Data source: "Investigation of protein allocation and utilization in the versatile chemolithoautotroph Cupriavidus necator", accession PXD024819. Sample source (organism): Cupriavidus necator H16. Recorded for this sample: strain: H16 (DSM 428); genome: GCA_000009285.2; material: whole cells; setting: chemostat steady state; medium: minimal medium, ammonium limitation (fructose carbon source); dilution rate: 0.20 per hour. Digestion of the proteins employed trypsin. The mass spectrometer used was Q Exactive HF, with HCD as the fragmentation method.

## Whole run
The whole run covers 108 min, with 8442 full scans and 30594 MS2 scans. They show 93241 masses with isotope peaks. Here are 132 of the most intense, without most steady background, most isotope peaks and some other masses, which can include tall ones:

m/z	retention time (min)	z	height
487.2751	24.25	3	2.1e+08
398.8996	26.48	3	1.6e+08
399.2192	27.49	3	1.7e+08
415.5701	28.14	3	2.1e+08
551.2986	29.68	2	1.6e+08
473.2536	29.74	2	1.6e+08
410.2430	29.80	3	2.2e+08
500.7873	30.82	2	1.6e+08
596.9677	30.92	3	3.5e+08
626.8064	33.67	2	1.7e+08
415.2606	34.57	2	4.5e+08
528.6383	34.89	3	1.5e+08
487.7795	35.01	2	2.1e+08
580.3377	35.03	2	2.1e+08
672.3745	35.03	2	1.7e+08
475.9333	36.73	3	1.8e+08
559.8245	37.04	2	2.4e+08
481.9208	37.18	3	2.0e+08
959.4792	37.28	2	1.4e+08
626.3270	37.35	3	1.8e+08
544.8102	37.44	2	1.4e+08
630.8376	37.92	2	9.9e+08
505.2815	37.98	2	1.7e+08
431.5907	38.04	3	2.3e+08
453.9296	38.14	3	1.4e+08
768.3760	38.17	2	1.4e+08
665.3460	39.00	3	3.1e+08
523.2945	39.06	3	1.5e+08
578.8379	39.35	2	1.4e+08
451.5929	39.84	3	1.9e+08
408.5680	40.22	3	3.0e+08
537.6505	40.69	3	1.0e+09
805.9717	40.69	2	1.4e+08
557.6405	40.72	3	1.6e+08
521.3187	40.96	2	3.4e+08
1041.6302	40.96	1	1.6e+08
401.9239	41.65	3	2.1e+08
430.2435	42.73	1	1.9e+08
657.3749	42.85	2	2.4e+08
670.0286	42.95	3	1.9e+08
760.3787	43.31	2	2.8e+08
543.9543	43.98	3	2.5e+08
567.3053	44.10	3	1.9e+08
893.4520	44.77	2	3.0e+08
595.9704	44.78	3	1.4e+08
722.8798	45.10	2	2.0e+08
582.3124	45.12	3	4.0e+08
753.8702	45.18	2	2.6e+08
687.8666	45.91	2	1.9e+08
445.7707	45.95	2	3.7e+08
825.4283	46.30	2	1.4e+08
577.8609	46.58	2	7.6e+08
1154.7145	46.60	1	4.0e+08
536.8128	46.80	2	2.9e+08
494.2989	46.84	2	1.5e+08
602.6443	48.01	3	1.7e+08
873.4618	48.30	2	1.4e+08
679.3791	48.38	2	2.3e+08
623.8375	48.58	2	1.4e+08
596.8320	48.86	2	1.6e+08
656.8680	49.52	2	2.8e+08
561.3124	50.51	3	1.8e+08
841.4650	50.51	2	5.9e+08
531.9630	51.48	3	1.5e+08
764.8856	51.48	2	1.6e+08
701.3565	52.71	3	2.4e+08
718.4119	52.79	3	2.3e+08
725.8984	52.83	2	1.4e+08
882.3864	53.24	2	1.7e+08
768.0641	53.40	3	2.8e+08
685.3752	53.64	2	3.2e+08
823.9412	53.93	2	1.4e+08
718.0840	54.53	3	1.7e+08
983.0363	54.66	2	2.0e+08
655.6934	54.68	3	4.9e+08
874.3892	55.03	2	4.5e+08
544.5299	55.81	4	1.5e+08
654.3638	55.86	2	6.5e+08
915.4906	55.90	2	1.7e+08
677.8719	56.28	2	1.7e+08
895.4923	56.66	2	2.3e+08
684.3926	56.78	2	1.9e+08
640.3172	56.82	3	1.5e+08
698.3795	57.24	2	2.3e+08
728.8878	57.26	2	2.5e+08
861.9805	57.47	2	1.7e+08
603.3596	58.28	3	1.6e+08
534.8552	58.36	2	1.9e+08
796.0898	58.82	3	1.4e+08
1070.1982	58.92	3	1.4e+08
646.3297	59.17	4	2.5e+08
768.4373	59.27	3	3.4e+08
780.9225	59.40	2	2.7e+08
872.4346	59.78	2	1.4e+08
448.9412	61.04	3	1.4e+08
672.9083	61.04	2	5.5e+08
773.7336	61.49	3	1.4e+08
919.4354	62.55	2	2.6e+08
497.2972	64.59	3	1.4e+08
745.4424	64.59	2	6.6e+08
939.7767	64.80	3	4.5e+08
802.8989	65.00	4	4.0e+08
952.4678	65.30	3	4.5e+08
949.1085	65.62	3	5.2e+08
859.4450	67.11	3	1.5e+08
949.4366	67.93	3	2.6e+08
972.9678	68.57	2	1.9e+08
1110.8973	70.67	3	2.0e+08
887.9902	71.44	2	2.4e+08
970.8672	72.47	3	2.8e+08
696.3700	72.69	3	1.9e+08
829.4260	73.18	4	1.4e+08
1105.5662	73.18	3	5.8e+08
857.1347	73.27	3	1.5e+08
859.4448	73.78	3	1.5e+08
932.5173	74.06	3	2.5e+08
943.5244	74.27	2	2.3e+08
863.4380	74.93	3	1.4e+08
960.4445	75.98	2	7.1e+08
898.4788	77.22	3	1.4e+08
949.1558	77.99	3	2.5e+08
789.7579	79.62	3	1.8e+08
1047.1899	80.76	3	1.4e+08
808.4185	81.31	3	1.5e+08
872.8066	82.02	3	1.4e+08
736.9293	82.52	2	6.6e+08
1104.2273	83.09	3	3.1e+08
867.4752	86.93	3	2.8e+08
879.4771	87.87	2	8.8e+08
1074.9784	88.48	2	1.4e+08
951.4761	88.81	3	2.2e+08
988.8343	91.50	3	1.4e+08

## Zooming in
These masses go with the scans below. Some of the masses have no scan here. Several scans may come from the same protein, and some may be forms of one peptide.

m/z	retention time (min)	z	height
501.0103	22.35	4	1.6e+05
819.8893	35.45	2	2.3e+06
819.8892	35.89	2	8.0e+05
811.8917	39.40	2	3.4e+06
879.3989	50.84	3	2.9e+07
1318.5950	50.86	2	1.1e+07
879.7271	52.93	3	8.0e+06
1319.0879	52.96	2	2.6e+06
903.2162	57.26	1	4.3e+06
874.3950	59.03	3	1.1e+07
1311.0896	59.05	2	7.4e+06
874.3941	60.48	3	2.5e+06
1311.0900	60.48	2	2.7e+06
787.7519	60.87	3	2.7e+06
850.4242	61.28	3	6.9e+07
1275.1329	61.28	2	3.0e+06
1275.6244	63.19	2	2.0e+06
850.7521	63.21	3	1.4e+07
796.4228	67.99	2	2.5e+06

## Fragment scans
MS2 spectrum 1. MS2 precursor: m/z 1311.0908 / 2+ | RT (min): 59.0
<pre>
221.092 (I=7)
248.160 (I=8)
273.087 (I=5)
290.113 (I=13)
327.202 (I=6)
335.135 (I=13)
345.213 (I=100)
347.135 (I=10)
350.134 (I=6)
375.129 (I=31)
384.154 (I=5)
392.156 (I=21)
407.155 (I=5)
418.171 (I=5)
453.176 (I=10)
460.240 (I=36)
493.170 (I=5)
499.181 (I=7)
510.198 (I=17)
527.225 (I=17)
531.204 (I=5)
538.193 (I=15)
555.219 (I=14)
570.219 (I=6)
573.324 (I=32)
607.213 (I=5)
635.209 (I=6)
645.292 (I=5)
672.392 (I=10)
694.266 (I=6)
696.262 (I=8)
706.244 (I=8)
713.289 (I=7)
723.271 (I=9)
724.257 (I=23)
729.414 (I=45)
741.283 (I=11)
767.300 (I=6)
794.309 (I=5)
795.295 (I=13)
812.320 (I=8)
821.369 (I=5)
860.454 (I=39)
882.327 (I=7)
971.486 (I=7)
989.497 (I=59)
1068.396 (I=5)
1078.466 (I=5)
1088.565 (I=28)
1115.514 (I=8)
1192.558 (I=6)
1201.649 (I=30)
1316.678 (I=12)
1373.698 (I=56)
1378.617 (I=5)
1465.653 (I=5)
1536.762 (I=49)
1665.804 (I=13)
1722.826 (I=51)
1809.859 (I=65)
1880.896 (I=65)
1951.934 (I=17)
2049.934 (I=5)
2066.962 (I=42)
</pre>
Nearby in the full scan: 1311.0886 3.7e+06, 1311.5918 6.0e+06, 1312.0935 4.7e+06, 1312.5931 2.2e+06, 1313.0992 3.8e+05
Peptide candidates:
#1 GNYGYN(deam)AASGEYGDLVEMGVLDPTK (0.98)
Fragment annotation: 221.092 [internal YG], 248.160 [y2], 327.202 [y3-H2O], 335.135 [b3], 345.213 [y3], 350.134 [internal YN(deam)A], 375.129 [b4-NH3], 384.154 [internal YGY], 392.156 [b4], 407.155 [internal GYN(deam)A], 460.240 [y4], 499.181 [internal YGYN(deam)], 527.225 [a5], 538.193 [b5-NH3], 555.219 [b5], 573.324 [y5], 672.392 [y6], 713.289 [a7], 723.271 [b7-H2O], 724.257 [b7-NH3], 729.414 [y7], 741.283 [b7], 794.309 [b8-H2O], 795.295 [b8-NH3], 812.320 [b8], 860.454 [y8], 882.327 [b9-NH3], 971.486 [y9-H2O], 989.497 [y9], 1068.396 [b11-NH3], 1088.565 [y10], 1115.514 [y21^2+], 1201.649 [y11], 1316.678 [y12], 1373.698 [y13], 1536.762 [y14], 1665.804 [y15], 1722.826 [y16], 1809.859 [y17], 1880.896 [y18], 1951.934 [y19], 2049.934 [y20-NH3], 2066.962 [y20]

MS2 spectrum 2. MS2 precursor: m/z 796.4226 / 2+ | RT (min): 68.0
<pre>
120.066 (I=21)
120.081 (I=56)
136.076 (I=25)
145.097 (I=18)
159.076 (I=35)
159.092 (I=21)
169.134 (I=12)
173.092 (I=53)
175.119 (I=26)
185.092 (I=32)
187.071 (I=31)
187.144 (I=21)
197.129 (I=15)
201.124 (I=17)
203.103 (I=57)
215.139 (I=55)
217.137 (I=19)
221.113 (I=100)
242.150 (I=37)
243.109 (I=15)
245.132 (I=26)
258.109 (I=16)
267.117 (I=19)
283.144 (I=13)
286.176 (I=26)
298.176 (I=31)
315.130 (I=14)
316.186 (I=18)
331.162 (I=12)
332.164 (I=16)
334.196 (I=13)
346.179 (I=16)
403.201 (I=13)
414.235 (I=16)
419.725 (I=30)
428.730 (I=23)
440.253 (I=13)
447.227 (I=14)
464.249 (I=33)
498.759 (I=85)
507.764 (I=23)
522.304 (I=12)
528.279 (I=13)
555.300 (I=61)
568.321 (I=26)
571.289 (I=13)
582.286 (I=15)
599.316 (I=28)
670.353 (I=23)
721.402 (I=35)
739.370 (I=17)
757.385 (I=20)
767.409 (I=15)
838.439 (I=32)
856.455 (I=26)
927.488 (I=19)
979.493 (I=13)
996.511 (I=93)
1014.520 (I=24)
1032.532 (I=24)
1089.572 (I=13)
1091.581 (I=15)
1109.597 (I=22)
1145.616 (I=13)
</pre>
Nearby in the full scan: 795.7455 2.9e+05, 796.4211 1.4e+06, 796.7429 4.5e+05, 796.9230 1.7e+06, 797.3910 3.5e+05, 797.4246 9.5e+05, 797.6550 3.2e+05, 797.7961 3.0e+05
Peptide candidates:
#1 TALQNAASVASLMLTT (0.99)
Fragment annotation: 120.066 [y1], 145.097 [a2], 173.092 [b2], 203.103 [y2-H2O], 221.113 [y2], 286.176 [b3], 316.186 [y3-H2O], 332.164 [internal SLM], 334.196 [y3], 346.179 [internal MLT], 403.201 [internal ASLM], 414.235 [b4], 447.227 [y4-H2O], 528.279 [b5], 582.286 [b6-NH3], 599.316 [b6], 670.353 [b7], 739.370 [b8-H2O], 757.385 [b8], 838.439 [b9-H2O], 856.455 [b9], 927.488 [b10], 996.511 [b11-H2O], 1014.520 [b11], 1109.597 [b12-H2O]

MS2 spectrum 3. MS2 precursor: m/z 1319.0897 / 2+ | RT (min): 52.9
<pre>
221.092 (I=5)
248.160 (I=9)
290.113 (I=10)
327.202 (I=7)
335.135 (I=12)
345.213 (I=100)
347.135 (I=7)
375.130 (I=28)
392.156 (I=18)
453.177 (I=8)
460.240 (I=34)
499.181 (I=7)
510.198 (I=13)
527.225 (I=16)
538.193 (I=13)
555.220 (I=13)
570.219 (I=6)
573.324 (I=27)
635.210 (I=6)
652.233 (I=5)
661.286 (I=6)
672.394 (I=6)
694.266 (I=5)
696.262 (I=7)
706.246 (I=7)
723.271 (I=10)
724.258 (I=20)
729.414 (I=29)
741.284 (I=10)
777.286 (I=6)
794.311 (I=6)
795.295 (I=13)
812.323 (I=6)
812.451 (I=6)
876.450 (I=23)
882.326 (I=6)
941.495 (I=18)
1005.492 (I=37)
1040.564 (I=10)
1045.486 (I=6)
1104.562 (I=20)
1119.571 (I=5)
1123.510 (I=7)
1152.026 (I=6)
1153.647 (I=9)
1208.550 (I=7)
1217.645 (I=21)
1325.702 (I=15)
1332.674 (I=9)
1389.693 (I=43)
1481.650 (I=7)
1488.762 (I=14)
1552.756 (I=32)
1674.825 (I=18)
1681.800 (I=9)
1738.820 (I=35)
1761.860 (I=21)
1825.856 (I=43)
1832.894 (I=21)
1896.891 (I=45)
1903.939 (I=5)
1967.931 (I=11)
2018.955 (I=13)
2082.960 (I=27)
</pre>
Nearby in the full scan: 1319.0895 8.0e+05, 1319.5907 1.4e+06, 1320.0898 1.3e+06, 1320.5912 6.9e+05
Against scan 1, the neutral mass is about 16.00 Da heavier. The peaks in common include scan 1's b7, b8, y2, y3, y4, y5, y6 and y7. Moved by the same mass: that scan's y8 to 876.450, y9 to 1005.492, y10 to 1104.562, y11 to 1217.645, y12 to 1332.674.
Peptide candidates:
#1 GNYGYN(deam)AASGEYGDLVEM(ox)GVLDPTK (0.95)
Fragment annotation: 221.092 [internal YG], 248.160 [y2], 327.202 [y3-H2O], 335.135 [b3], 345.213 [y3], 375.130 [b4-NH3], 392.156 [b4], 460.240 [y4], 499.181 [internal YGYN(deam)], 527.225 [a5], 538.193 [b5-NH3], 555.220 [b5], 573.324 [y5], 652.233 [b6-H2O], 672.394 [y6], 723.271 [b7-H2O], 724.258 [b7-NH3], 729.414 [y7], 741.284 [b7], 794.311 [b8-H2O], 795.295 [b8-NH3], 812.323 [b8], 812.451 [y8-CH4SO], 876.450 [y8], 882.326 [b9-NH3], 941.495 [y9-CH4SO], 1005.492 [y9], 1040.564 [y10-CH4SO], 1104.562 [y10], 1123.510 [y21^2+], 1152.026 [y22^2+], 1153.647 [y11-CH4SO], 1217.645 [y11], 1325.702 [y13-CH4SO], 1332.674 [y12], 1389.693 [y13], 1488.762 [y14-CH4SO], 1552.756 [y14], 1674.825 [y16-CH4SO], 1681.800 [y15], 1738.820 [y16], 1761.860 [y17-CH4SO], 1825.856 [y17], 1832.894 [y18-CH4SO], 1896.891 [y18], 1903.939 [y19-CH4SO], 1967.931 [y19], 2018.955 [y20-CH4SO], 2082.960 [y20]

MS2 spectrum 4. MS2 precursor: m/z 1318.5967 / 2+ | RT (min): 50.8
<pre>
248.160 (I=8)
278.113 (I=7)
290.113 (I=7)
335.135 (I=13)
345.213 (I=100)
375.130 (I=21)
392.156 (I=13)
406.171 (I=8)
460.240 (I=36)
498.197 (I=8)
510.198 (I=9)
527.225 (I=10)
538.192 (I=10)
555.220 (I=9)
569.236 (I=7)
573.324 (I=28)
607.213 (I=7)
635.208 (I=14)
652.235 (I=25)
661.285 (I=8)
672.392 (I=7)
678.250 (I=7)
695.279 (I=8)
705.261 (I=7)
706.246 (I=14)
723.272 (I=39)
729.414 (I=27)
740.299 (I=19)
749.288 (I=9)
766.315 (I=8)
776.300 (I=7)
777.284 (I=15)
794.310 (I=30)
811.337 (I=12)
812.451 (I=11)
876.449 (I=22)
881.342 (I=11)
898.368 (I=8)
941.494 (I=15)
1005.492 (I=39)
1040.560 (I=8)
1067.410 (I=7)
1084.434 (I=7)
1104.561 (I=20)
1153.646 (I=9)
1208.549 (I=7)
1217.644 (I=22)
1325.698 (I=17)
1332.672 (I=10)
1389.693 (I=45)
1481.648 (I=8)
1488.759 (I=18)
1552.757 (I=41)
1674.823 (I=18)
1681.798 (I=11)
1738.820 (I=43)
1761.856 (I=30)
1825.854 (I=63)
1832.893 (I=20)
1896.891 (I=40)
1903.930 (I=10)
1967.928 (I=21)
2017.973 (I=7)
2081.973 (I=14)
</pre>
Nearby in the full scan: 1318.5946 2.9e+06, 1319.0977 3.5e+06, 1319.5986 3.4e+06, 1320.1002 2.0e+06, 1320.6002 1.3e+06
Relative to scan 3, the neutral mass is about 0.99 Da lighter. The peaks in common include scan 3's y12, y13, y14, y15, y16, y17, y18 and y19. Moved by the same mass: that scan's b7 to 740.299, b8 to 811.337, y20 to 2081.973.
Peptide candidates:
#1 GNYGYNAASGEYGDLVEM(ox)GVLDPTK (0.98)
Fragment annotation: 248.160 [y2], 278.113 [internal NY], 335.135 [b3], 345.213 [y3], 375.130 [b4-NH3], 392.156 [b4], 406.171 [internal GYNA], 460.240 [y4], 498.197 [internal NYGY], 527.225 [a5], 538.192 [b5-NH3], 555.220 [b5], 573.324 [y5], 652.235 [b6-NH3], 672.392 [y6], 723.272 [b7-NH3], 729.414 [y7], 740.299 [b7], 794.310 [b8-NH3], 811.337 [b8], 812.451 [y8-CH4SO], 876.449 [y8], 881.342 [b9-NH3], 898.368 [b9], 941.494 [y9-CH4SO], 1005.492 [y9], 1040.560 [y10-CH4SO], 1067.410 [b11-NH3], 1084.434 [b11], 1104.561 [y10], 1153.646 [y11-CH4SO], 1217.644 [y11], 1325.698 [y13-CH4SO], 1332.672 [y12], 1389.693 [y13], 1488.759 [y14-CH4SO], 1552.757 [y14], 1674.823 [y16-CH4SO], 1681.798 [y15], 1738.820 [y16], 1761.856 [y17-CH4SO], 1825.854 [y17], 1832.893 [y18-CH4SO], 1896.891 [y18], 1903.930 [y19-CH4SO], 1967.928 [y19], 2017.973 [y20-CH4SO], 2081.973 [y20]

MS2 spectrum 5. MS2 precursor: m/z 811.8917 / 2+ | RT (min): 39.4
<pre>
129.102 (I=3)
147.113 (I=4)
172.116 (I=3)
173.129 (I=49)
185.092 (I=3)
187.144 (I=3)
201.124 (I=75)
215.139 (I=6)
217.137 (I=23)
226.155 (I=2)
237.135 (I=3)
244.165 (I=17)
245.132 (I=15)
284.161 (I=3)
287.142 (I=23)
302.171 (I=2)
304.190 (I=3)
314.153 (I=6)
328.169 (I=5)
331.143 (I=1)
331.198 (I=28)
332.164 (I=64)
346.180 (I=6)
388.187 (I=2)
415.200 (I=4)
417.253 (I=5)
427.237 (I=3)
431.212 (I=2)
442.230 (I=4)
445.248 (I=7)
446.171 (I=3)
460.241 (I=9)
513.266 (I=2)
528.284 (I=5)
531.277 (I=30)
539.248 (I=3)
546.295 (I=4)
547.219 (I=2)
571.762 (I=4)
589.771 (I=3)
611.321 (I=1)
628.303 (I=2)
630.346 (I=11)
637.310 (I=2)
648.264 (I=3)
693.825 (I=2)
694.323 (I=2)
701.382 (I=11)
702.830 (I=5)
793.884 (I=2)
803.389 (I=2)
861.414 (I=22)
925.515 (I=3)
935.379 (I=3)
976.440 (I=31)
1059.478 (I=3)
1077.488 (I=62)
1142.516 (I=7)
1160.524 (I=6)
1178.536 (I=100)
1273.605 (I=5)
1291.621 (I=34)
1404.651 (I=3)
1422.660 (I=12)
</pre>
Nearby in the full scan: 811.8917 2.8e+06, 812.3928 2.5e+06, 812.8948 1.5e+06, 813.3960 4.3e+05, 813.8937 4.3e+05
Peptide candidates:
#1 SLMLTTDC(cam)AVAESPK (0.99)
Fragment annotation: 129.102 [y1-H2O], 147.113 [y1], 173.129 [a2], 185.092 [internal SP], 187.144 [internal LT-CO], 201.124 [b2], 215.139 [internal LT], 217.137 [internal LM-CO], 226.155 [y2-H2O], 244.165 [y2], 245.132 [internal LM], 314.153 [b3-H2O], 328.169 [internal MLT-H2O], 331.143 [internal C(cam)AV], 331.198 [y3], 332.164 [b3], 346.180 [internal MLT], 417.253 [a4], 427.237 [b4-H2O], 431.212 [y8^2+], 442.230 [y4-H2O], 445.248 [b4], 446.171 [internal DC(cam)AV], 460.241 [y4], 513.266 [y5-H2O], 528.284 [b5-H2O], 531.277 [y5], 539.248 [y10^2+], 546.295 [b5], 589.771 [y11^2+], 630.346 [y6], 637.310 [y12-H2O^2+], 701.382 [y7], 702.830 [y13-H2O^2+], 861.414 [y8], 976.440 [y9], 1059.478 [y10-H2O], 1077.488 [y10], 1160.524 [y11-H2O], 1178.536 [y11], 1273.605 [y12-H2O], 1291.621 [y12], 1404.651 [y13-H2O], 1422.660 [y13]

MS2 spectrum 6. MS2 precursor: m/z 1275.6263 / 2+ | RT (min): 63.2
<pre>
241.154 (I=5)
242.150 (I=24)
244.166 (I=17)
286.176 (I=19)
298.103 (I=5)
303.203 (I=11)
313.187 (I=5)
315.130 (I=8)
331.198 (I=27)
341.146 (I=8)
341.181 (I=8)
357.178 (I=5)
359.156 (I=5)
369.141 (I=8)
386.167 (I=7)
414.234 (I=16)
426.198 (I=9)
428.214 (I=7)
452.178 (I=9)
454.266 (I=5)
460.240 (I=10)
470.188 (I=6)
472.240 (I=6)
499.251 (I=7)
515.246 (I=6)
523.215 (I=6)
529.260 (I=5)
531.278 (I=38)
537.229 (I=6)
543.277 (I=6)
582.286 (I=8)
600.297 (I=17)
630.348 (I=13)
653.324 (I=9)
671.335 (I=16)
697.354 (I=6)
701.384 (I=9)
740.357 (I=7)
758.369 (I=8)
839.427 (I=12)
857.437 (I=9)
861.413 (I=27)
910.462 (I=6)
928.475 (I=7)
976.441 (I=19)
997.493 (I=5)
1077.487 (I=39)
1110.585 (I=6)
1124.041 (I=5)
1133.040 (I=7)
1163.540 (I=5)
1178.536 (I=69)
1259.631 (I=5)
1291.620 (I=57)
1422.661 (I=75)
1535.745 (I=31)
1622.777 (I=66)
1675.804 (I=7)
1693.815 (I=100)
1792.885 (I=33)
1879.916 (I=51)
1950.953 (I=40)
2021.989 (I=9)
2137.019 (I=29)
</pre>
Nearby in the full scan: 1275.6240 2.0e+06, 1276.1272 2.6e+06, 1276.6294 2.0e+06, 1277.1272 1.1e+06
Against scan 5, this peptide measures about 927.47 Da heavier. Recurring here: scan 5's y6, y7, y8, y9, y10, y11, y12 and y13. Moved by the same mass: scan 5's b3 to 1259.631 (b13 here).
Peptide candidates:
#1 TALQN(deam)AASVASLMLTTDC(cam)AVAESPK (0.99)
Fragment annotation: 242.150 [internal LQ], 244.166 [y2], 286.176 [b3], 313.187 [y3-H2O], 315.130 [internal QN(deam)A], 331.198 [y3], 357.178 [internal LQN(deam)], 386.167 [internal QN(deam)AA], 414.234 [b4], 428.214 [internal ALQN(deam)], 460.240 [y4], 529.260 [b5], 531.278 [y5], 582.286 [b6-H2O], 600.297 [b6], 630.348 [y6], 653.324 [b7-H2O], 671.335 [b7], 701.384 [y7], 740.357 [b8-H2O], 758.369 [b8], 839.427 [b9-H2O], 857.437 [b9], 861.413 [y8], 910.462 [b10-H2O], 928.475 [b10], 976.441 [y9], 997.493 [b11-H2O], 1077.487 [y10], 1110.585 [b12-H2O], 1124.041 [y22-H2O^2+], 1133.040 [y22^2+], 1178.536 [y11], 1259.631 [b13], 1291.620 [y12], 1422.661 [y13], 1535.745 [y14], 1622.777 [y15], 1675.804 [y16-H2O], 1693.815 [y16], 1792.885 [y17], 1879.916 [y18], 1950.953 [y19], 2021.989 [y20], 2137.019 [y21]

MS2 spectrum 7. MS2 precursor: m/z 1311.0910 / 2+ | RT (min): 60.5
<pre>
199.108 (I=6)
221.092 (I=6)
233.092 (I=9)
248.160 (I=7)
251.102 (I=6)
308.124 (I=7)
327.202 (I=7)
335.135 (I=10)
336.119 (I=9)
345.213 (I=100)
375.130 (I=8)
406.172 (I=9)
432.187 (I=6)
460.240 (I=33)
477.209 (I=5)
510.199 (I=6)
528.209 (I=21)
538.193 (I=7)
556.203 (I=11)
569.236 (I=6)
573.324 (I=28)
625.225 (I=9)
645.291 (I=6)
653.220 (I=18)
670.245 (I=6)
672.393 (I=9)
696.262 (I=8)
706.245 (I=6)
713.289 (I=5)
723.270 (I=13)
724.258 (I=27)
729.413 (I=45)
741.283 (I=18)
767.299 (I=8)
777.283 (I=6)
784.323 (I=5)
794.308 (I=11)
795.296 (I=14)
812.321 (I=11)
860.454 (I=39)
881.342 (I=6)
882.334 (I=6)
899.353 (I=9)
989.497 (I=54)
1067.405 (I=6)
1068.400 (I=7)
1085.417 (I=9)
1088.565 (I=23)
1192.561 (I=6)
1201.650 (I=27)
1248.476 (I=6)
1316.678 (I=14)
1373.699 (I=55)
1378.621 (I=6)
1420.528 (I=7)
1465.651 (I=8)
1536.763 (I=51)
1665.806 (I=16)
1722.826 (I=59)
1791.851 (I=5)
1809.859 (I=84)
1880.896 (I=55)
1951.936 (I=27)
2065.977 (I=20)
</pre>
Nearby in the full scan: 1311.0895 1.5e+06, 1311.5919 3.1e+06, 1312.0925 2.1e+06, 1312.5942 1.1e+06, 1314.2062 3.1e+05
Same precursor as scan 1. A modification may sit on another residue here, which would move the fragments between the two sites. The peaks in common include scan 1's y12, y13, y14, y15, y16, y17, y18 and y19.
Peptide candidates:
#1 GN(deam)YGYNAASGEYGDLVEMGVLDPTK (0.95)
Fragment annotation: 199.108 [internal PT], 221.092 [internal YG], 248.160 [y2], 308.124 [a3], 327.202 [y3-H2O], 335.135 [internal GYN], 336.119 [b3], 345.213 [y3], 375.130 [b4-H2O], 406.172 [internal GYNA], 460.240 [y4], 528.209 [a5], 538.193 [b5-H2O], 556.203 [b5], 573.324 [y5], 653.220 [b6-NH3], 670.245 [b6], 672.393 [y6], 713.289 [a7], 723.270 [b7-H2O], 724.258 [b7-NH3], 729.413 [y7], 741.283 [b7], 784.323 [a8], 794.308 [b8-H2O], 795.296 [b8-NH3], 812.321 [b8], 860.454 [y8], 881.342 [b9-H2O], 882.334 [b9-NH3], 899.353 [b9], 989.497 [y9], 1067.405 [b11-H2O], 1068.400 [b11-NH3], 1085.417 [b11], 1088.565 [y10], 1201.650 [y11], 1248.476 [b12], 1316.678 [y12], 1373.699 [y13], 1420.528 [b14], 1536.763 [y14], 1665.806 [y15], 1722.826 [y16], 1791.851 [y17-H2O], 1809.859 [y17], 1880.896 [y18], 1951.936 [y19], 2065.977 [y20]

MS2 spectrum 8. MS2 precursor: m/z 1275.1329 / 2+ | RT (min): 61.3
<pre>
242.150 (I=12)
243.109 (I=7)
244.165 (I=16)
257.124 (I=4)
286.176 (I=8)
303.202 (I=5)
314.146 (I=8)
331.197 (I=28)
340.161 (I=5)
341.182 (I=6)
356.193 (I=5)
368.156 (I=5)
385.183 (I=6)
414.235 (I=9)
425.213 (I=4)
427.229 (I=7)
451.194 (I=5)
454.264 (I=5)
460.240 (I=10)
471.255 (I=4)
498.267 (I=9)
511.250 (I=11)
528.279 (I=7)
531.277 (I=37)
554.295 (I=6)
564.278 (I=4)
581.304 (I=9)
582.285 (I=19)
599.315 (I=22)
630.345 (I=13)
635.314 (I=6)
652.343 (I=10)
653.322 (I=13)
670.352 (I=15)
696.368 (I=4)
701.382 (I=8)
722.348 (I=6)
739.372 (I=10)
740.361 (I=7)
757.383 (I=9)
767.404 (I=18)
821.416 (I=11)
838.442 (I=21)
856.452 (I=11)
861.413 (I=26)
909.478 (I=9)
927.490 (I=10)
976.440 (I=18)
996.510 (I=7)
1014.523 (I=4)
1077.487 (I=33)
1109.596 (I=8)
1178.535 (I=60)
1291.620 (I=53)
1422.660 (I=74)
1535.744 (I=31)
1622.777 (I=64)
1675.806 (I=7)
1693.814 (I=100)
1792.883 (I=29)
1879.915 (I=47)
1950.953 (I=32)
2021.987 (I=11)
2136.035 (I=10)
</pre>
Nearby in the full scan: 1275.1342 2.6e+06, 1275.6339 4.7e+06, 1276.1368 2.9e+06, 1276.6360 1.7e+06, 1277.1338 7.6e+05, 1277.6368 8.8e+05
Compared with scan 6, this peptide measures about 0.99 Da lighter. Recurring here: that scan's y13, y14, y15, y16, y17, y18, y19 and y20. Shifted by that mass: that scan's b5 to 528.279, b6 to 599.315, b7 to 670.352, b8 to 757.383, b9 to 856.452.
Peptide candidates:
#1 TALQNAASVASLMLTTDC(cam)AVAESPK (0.99)
Fragment annotation: 242.150 [internal LQ], 243.109 [internal QN], 244.165 [y2], 257.124 [internal NAA], 286.176 [b3], 314.146 [internal QNA], 331.197 [y3], 356.193 [internal LQN], 385.183 [internal QNAA], 414.235 [b4], 427.229 [internal ALQN], 460.240 [y4], 511.250 [b5-NH3], 528.279 [b5], 531.277 [y5], 581.304 [b6-H2O], 582.285 [b6-NH3], 599.315 [b6], 630.345 [y6], 652.343 [b7-H2O], 653.322 [b7-NH3], 670.352 [b7], 701.382 [y7], 739.372 [b8-H2O], 740.361 [b8-NH3], 757.383 [b8], 838.442 [b9-H2O], 856.452 [b9], 861.413 [y8], 909.478 [b10-H2O], 927.490 [b10], 976.440 [y9], 996.510 [b11-H2O], 1014.523 [b11], 1077.487 [y10], 1109.596 [b12-H2O], 1178.535 [y11], 1291.620 [y12], 1422.660 [y13], 1535.744 [y14], 1622.777 [y15], 1675.806 [y16-H2O], 1693.814 [y16], 1792.883 [y17], 1879.915 [y18], 1950.953 [y19], 2021.987 [y20], 2136.035 [y21]

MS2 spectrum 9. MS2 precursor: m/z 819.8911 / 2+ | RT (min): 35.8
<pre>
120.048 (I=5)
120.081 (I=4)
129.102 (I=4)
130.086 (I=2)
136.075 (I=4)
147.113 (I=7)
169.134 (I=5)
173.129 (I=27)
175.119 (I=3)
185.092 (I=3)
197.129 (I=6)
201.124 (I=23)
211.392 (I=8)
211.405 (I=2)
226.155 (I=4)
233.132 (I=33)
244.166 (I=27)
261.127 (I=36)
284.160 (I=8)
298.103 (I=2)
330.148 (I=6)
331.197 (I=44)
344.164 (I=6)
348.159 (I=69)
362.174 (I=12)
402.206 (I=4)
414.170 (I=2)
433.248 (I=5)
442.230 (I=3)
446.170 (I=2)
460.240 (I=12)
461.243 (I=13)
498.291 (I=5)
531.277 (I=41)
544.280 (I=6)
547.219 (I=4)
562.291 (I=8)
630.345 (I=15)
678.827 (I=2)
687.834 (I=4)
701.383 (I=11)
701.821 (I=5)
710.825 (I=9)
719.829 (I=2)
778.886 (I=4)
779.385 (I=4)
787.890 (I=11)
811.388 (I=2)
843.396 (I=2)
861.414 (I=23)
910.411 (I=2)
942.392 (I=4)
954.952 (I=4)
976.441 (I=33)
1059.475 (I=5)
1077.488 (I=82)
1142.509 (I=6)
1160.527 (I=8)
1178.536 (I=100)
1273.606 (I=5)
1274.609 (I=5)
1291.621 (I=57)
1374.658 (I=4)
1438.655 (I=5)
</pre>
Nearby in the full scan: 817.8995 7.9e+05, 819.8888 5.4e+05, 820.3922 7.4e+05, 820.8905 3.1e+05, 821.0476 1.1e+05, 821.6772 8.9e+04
Relative to scan 5, the neutral mass is about 16.00 Da heavier. Recurring here: that scan's y5, y6, y7, y8, y9, y10, y11 and y12. Moved by the same mass: that scan's b3 to 348.159, b4 to 461.243, b5 to 562.291, y13 to 1438.655.
Peptide candidates:
#1 SLM(ox)LTTDC(cam)AVAESPK (0.99)
Fragment annotation: 129.102 [y1-H2O], 130.086 [y1-NH3], 147.113 [y1], 173.129 [a2], 185.092 [internal SP], 201.124 [b2], 226.155 [y2-H2O], 233.132 [internal LM(ox)-CO], 244.166 [y2], 261.127 [internal LM(ox)], 284.160 [b3-CH4SO], 330.148 [b3-H2O], 331.197 [y3], 344.164 [internal M(ox)LT-H2O], 348.159 [b3], 362.174 [internal M(ox)LT], 433.248 [a4], 442.230 [y4-H2O], 446.170 [internal DC(cam)AV], 460.240 [y4], 461.243 [b4], 498.291 [b5-CH4SO], 531.277 [y5], 544.280 [b5-H2O], 562.291 [b5], 630.345 [y6], 687.834 [y13-CH4SO^2+], 701.383 [y7], 710.825 [y13-H2O^2+], 719.829 [y13^2+], 787.890 [p-CH4SO^2+], 843.396 [y8-H2O], 861.414 [y8], 976.441 [y9], 1059.475 [y10-H2O], 1077.488 [y10], 1160.527 [y11-H2O], 1178.536 [y11], 1273.606 [y12-H2O], 1274.609 [y12-H2O isotope], 1291.621 [y12], 1374.658 [y13-CH4SO], 1438.655 [y13]

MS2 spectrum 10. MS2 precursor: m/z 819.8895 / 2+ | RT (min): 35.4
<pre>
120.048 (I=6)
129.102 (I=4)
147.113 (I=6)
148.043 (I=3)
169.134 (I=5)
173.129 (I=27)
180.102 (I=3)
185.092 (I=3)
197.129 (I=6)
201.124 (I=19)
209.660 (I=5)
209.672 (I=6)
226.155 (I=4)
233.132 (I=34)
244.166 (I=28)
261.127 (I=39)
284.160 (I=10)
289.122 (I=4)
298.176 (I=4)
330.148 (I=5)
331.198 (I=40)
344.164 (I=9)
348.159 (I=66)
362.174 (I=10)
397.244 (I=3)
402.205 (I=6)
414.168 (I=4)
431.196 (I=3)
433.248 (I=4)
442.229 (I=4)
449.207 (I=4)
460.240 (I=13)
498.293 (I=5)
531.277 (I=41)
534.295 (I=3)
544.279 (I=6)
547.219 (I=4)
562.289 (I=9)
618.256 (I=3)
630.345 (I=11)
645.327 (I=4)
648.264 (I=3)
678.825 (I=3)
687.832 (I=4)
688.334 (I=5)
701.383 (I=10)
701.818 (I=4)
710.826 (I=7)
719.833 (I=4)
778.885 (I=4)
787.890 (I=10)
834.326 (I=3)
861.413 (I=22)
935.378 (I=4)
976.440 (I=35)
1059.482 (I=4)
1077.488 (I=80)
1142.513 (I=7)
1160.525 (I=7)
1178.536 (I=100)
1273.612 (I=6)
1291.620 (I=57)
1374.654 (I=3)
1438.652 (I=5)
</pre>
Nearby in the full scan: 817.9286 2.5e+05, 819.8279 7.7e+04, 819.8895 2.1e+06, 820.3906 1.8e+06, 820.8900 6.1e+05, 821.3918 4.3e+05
Same precursor as scan 9 and at about the same time. Recurring here: that scan's y7, y8, y9, y10, y11, y12, y13 and y13^2+.
Peptide candidates:
#1 SLM(ox)LTTDC(cam)AVAESPK (0.99)
Fragment annotation: 129.102 [y1-H2O], 147.113 [y1], 173.129 [a2], 185.092 [internal SP], 201.124 [b2], 226.155 [y2-H2O], 233.132 [internal LM(ox)-CO], 244.166 [y2], 261.127 [internal LM(ox)], 284.160 [b3-CH4SO], 330.148 [b3-H2O], 331.198 [y3], 344.164 [internal M(ox)LT-H2O], 348.159 [b3], 362.174 [internal M(ox)LT], 397.244 [b4-CH4SO], 442.229 [y4-H2O], 460.240 [y4], 498.293 [b5-CH4SO], 531.277 [y5], 534.295 [a5], 544.279 [b5-H2O], 562.289 [b5], 630.345 [y6], 645.327 [b6-H2O], 687.832 [y13-CH4SO^2+], 688.334 [y13-CH4SO^2+ isotope], 701.383 [y7], 710.826 [y13-H2O^2+], 719.833 [y13^2+], 787.890 [p-CH4SO^2+], 861.413 [y8], 976.440 [y9], 1059.482 [y10-H2O], 1077.488 [y10], 1160.525 [y11-H2O], 1178.536 [y11], 1273.612 [y12-H2O], 1291.620 [y12], 1374.654 [y13-CH4SO], 1438.652 [y13]

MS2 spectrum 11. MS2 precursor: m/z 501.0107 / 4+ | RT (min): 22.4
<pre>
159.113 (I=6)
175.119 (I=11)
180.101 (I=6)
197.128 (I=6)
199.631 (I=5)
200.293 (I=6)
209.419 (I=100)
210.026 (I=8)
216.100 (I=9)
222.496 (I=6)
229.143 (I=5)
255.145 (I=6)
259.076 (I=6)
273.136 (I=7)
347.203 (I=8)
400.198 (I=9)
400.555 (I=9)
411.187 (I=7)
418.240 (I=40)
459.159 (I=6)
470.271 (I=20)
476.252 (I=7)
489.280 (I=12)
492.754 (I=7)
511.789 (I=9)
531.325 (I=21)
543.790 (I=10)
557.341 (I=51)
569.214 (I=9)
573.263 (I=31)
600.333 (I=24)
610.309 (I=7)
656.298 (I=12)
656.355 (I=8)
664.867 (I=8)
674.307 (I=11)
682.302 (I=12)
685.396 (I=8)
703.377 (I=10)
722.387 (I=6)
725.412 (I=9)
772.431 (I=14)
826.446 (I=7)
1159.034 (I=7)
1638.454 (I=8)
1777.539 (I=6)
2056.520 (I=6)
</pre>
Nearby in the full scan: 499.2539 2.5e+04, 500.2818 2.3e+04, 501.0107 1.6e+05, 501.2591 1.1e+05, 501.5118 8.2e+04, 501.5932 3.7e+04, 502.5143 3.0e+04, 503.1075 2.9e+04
Peptide candidates:
#1 DRETATQIM(ox)LTVHREGK (0.99)
Fragment annotation: 400.555 [y10^3+], 470.271 [y8^2+], 489.280 [y4], 511.789 [y9-CH4SO^2+], 543.790 [y9^2+], 573.263 [b5], 600.333 [y10^2+], 656.298 [b6-H2O], 674.307 [b6], 725.412 [y6], 826.446 [y7]

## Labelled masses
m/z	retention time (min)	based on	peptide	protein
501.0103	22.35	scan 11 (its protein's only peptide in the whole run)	DRETATQIM(ox)LTVHREGK	clpS (rests on one peptide)
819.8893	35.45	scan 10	SLM(ox)LTTDC(cam)AVAESPK	groEL
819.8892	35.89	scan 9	SLM(ox)LTTDC(cam)AVAESPK	groEL
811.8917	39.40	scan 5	SLMLTTDC(cam)AVAESPK	groEL
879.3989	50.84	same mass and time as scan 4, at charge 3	GNYGYNAASGEYGDLVEM(ox)GVLDPTK	groEL
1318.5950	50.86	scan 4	GNYGYNAASGEYGDLVEM(ox)GVLDPTK	groEL
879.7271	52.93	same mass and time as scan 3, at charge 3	GNYGYN(deam)AASGEYGDLVEM(ox)GVLDPTK	groEL
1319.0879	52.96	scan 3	GNYGYN(deam)AASGEYGDLVEM(ox)GVLDPTK	groEL
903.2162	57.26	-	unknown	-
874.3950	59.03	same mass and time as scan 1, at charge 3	GNYGYN(deam)AASGEYGDLVEMGVLDPTK	groEL
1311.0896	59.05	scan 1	GNYGYN(deam)AASGEYGDLVEMGVLDPTK	groEL
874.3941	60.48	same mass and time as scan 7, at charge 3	GN(deam)YGYNAASGEYGDLVEMGVLDPTK	groEL
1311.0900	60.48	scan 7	GN(deam)YGYNAASGEYGDLVEMGVLDPTK	groEL
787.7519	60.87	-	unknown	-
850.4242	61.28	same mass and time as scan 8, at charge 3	TALQNAASVASLMLTTDC(cam)AVAESPK	groEL
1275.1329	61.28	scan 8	TALQNAASVASLMLTTDC(cam)AVAESPK	groEL
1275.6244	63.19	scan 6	TALQN(deam)AASVASLMLTTDC(cam)AVAESPK	groEL
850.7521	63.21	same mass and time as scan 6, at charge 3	TALQN(deam)AASVASLMLTTDC(cam)AVAESPK	groEL
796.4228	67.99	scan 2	TALQNAASVASLMLTT	groEL

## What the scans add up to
- Scans 1, 2, 3, 4, 5, 6, 7, 8, 9 and 10: 4 peptides of Chaperonin GroEL (groEL, Q0KDR7). These scans cover residues 474-498 and 502-526 of its 547 residues.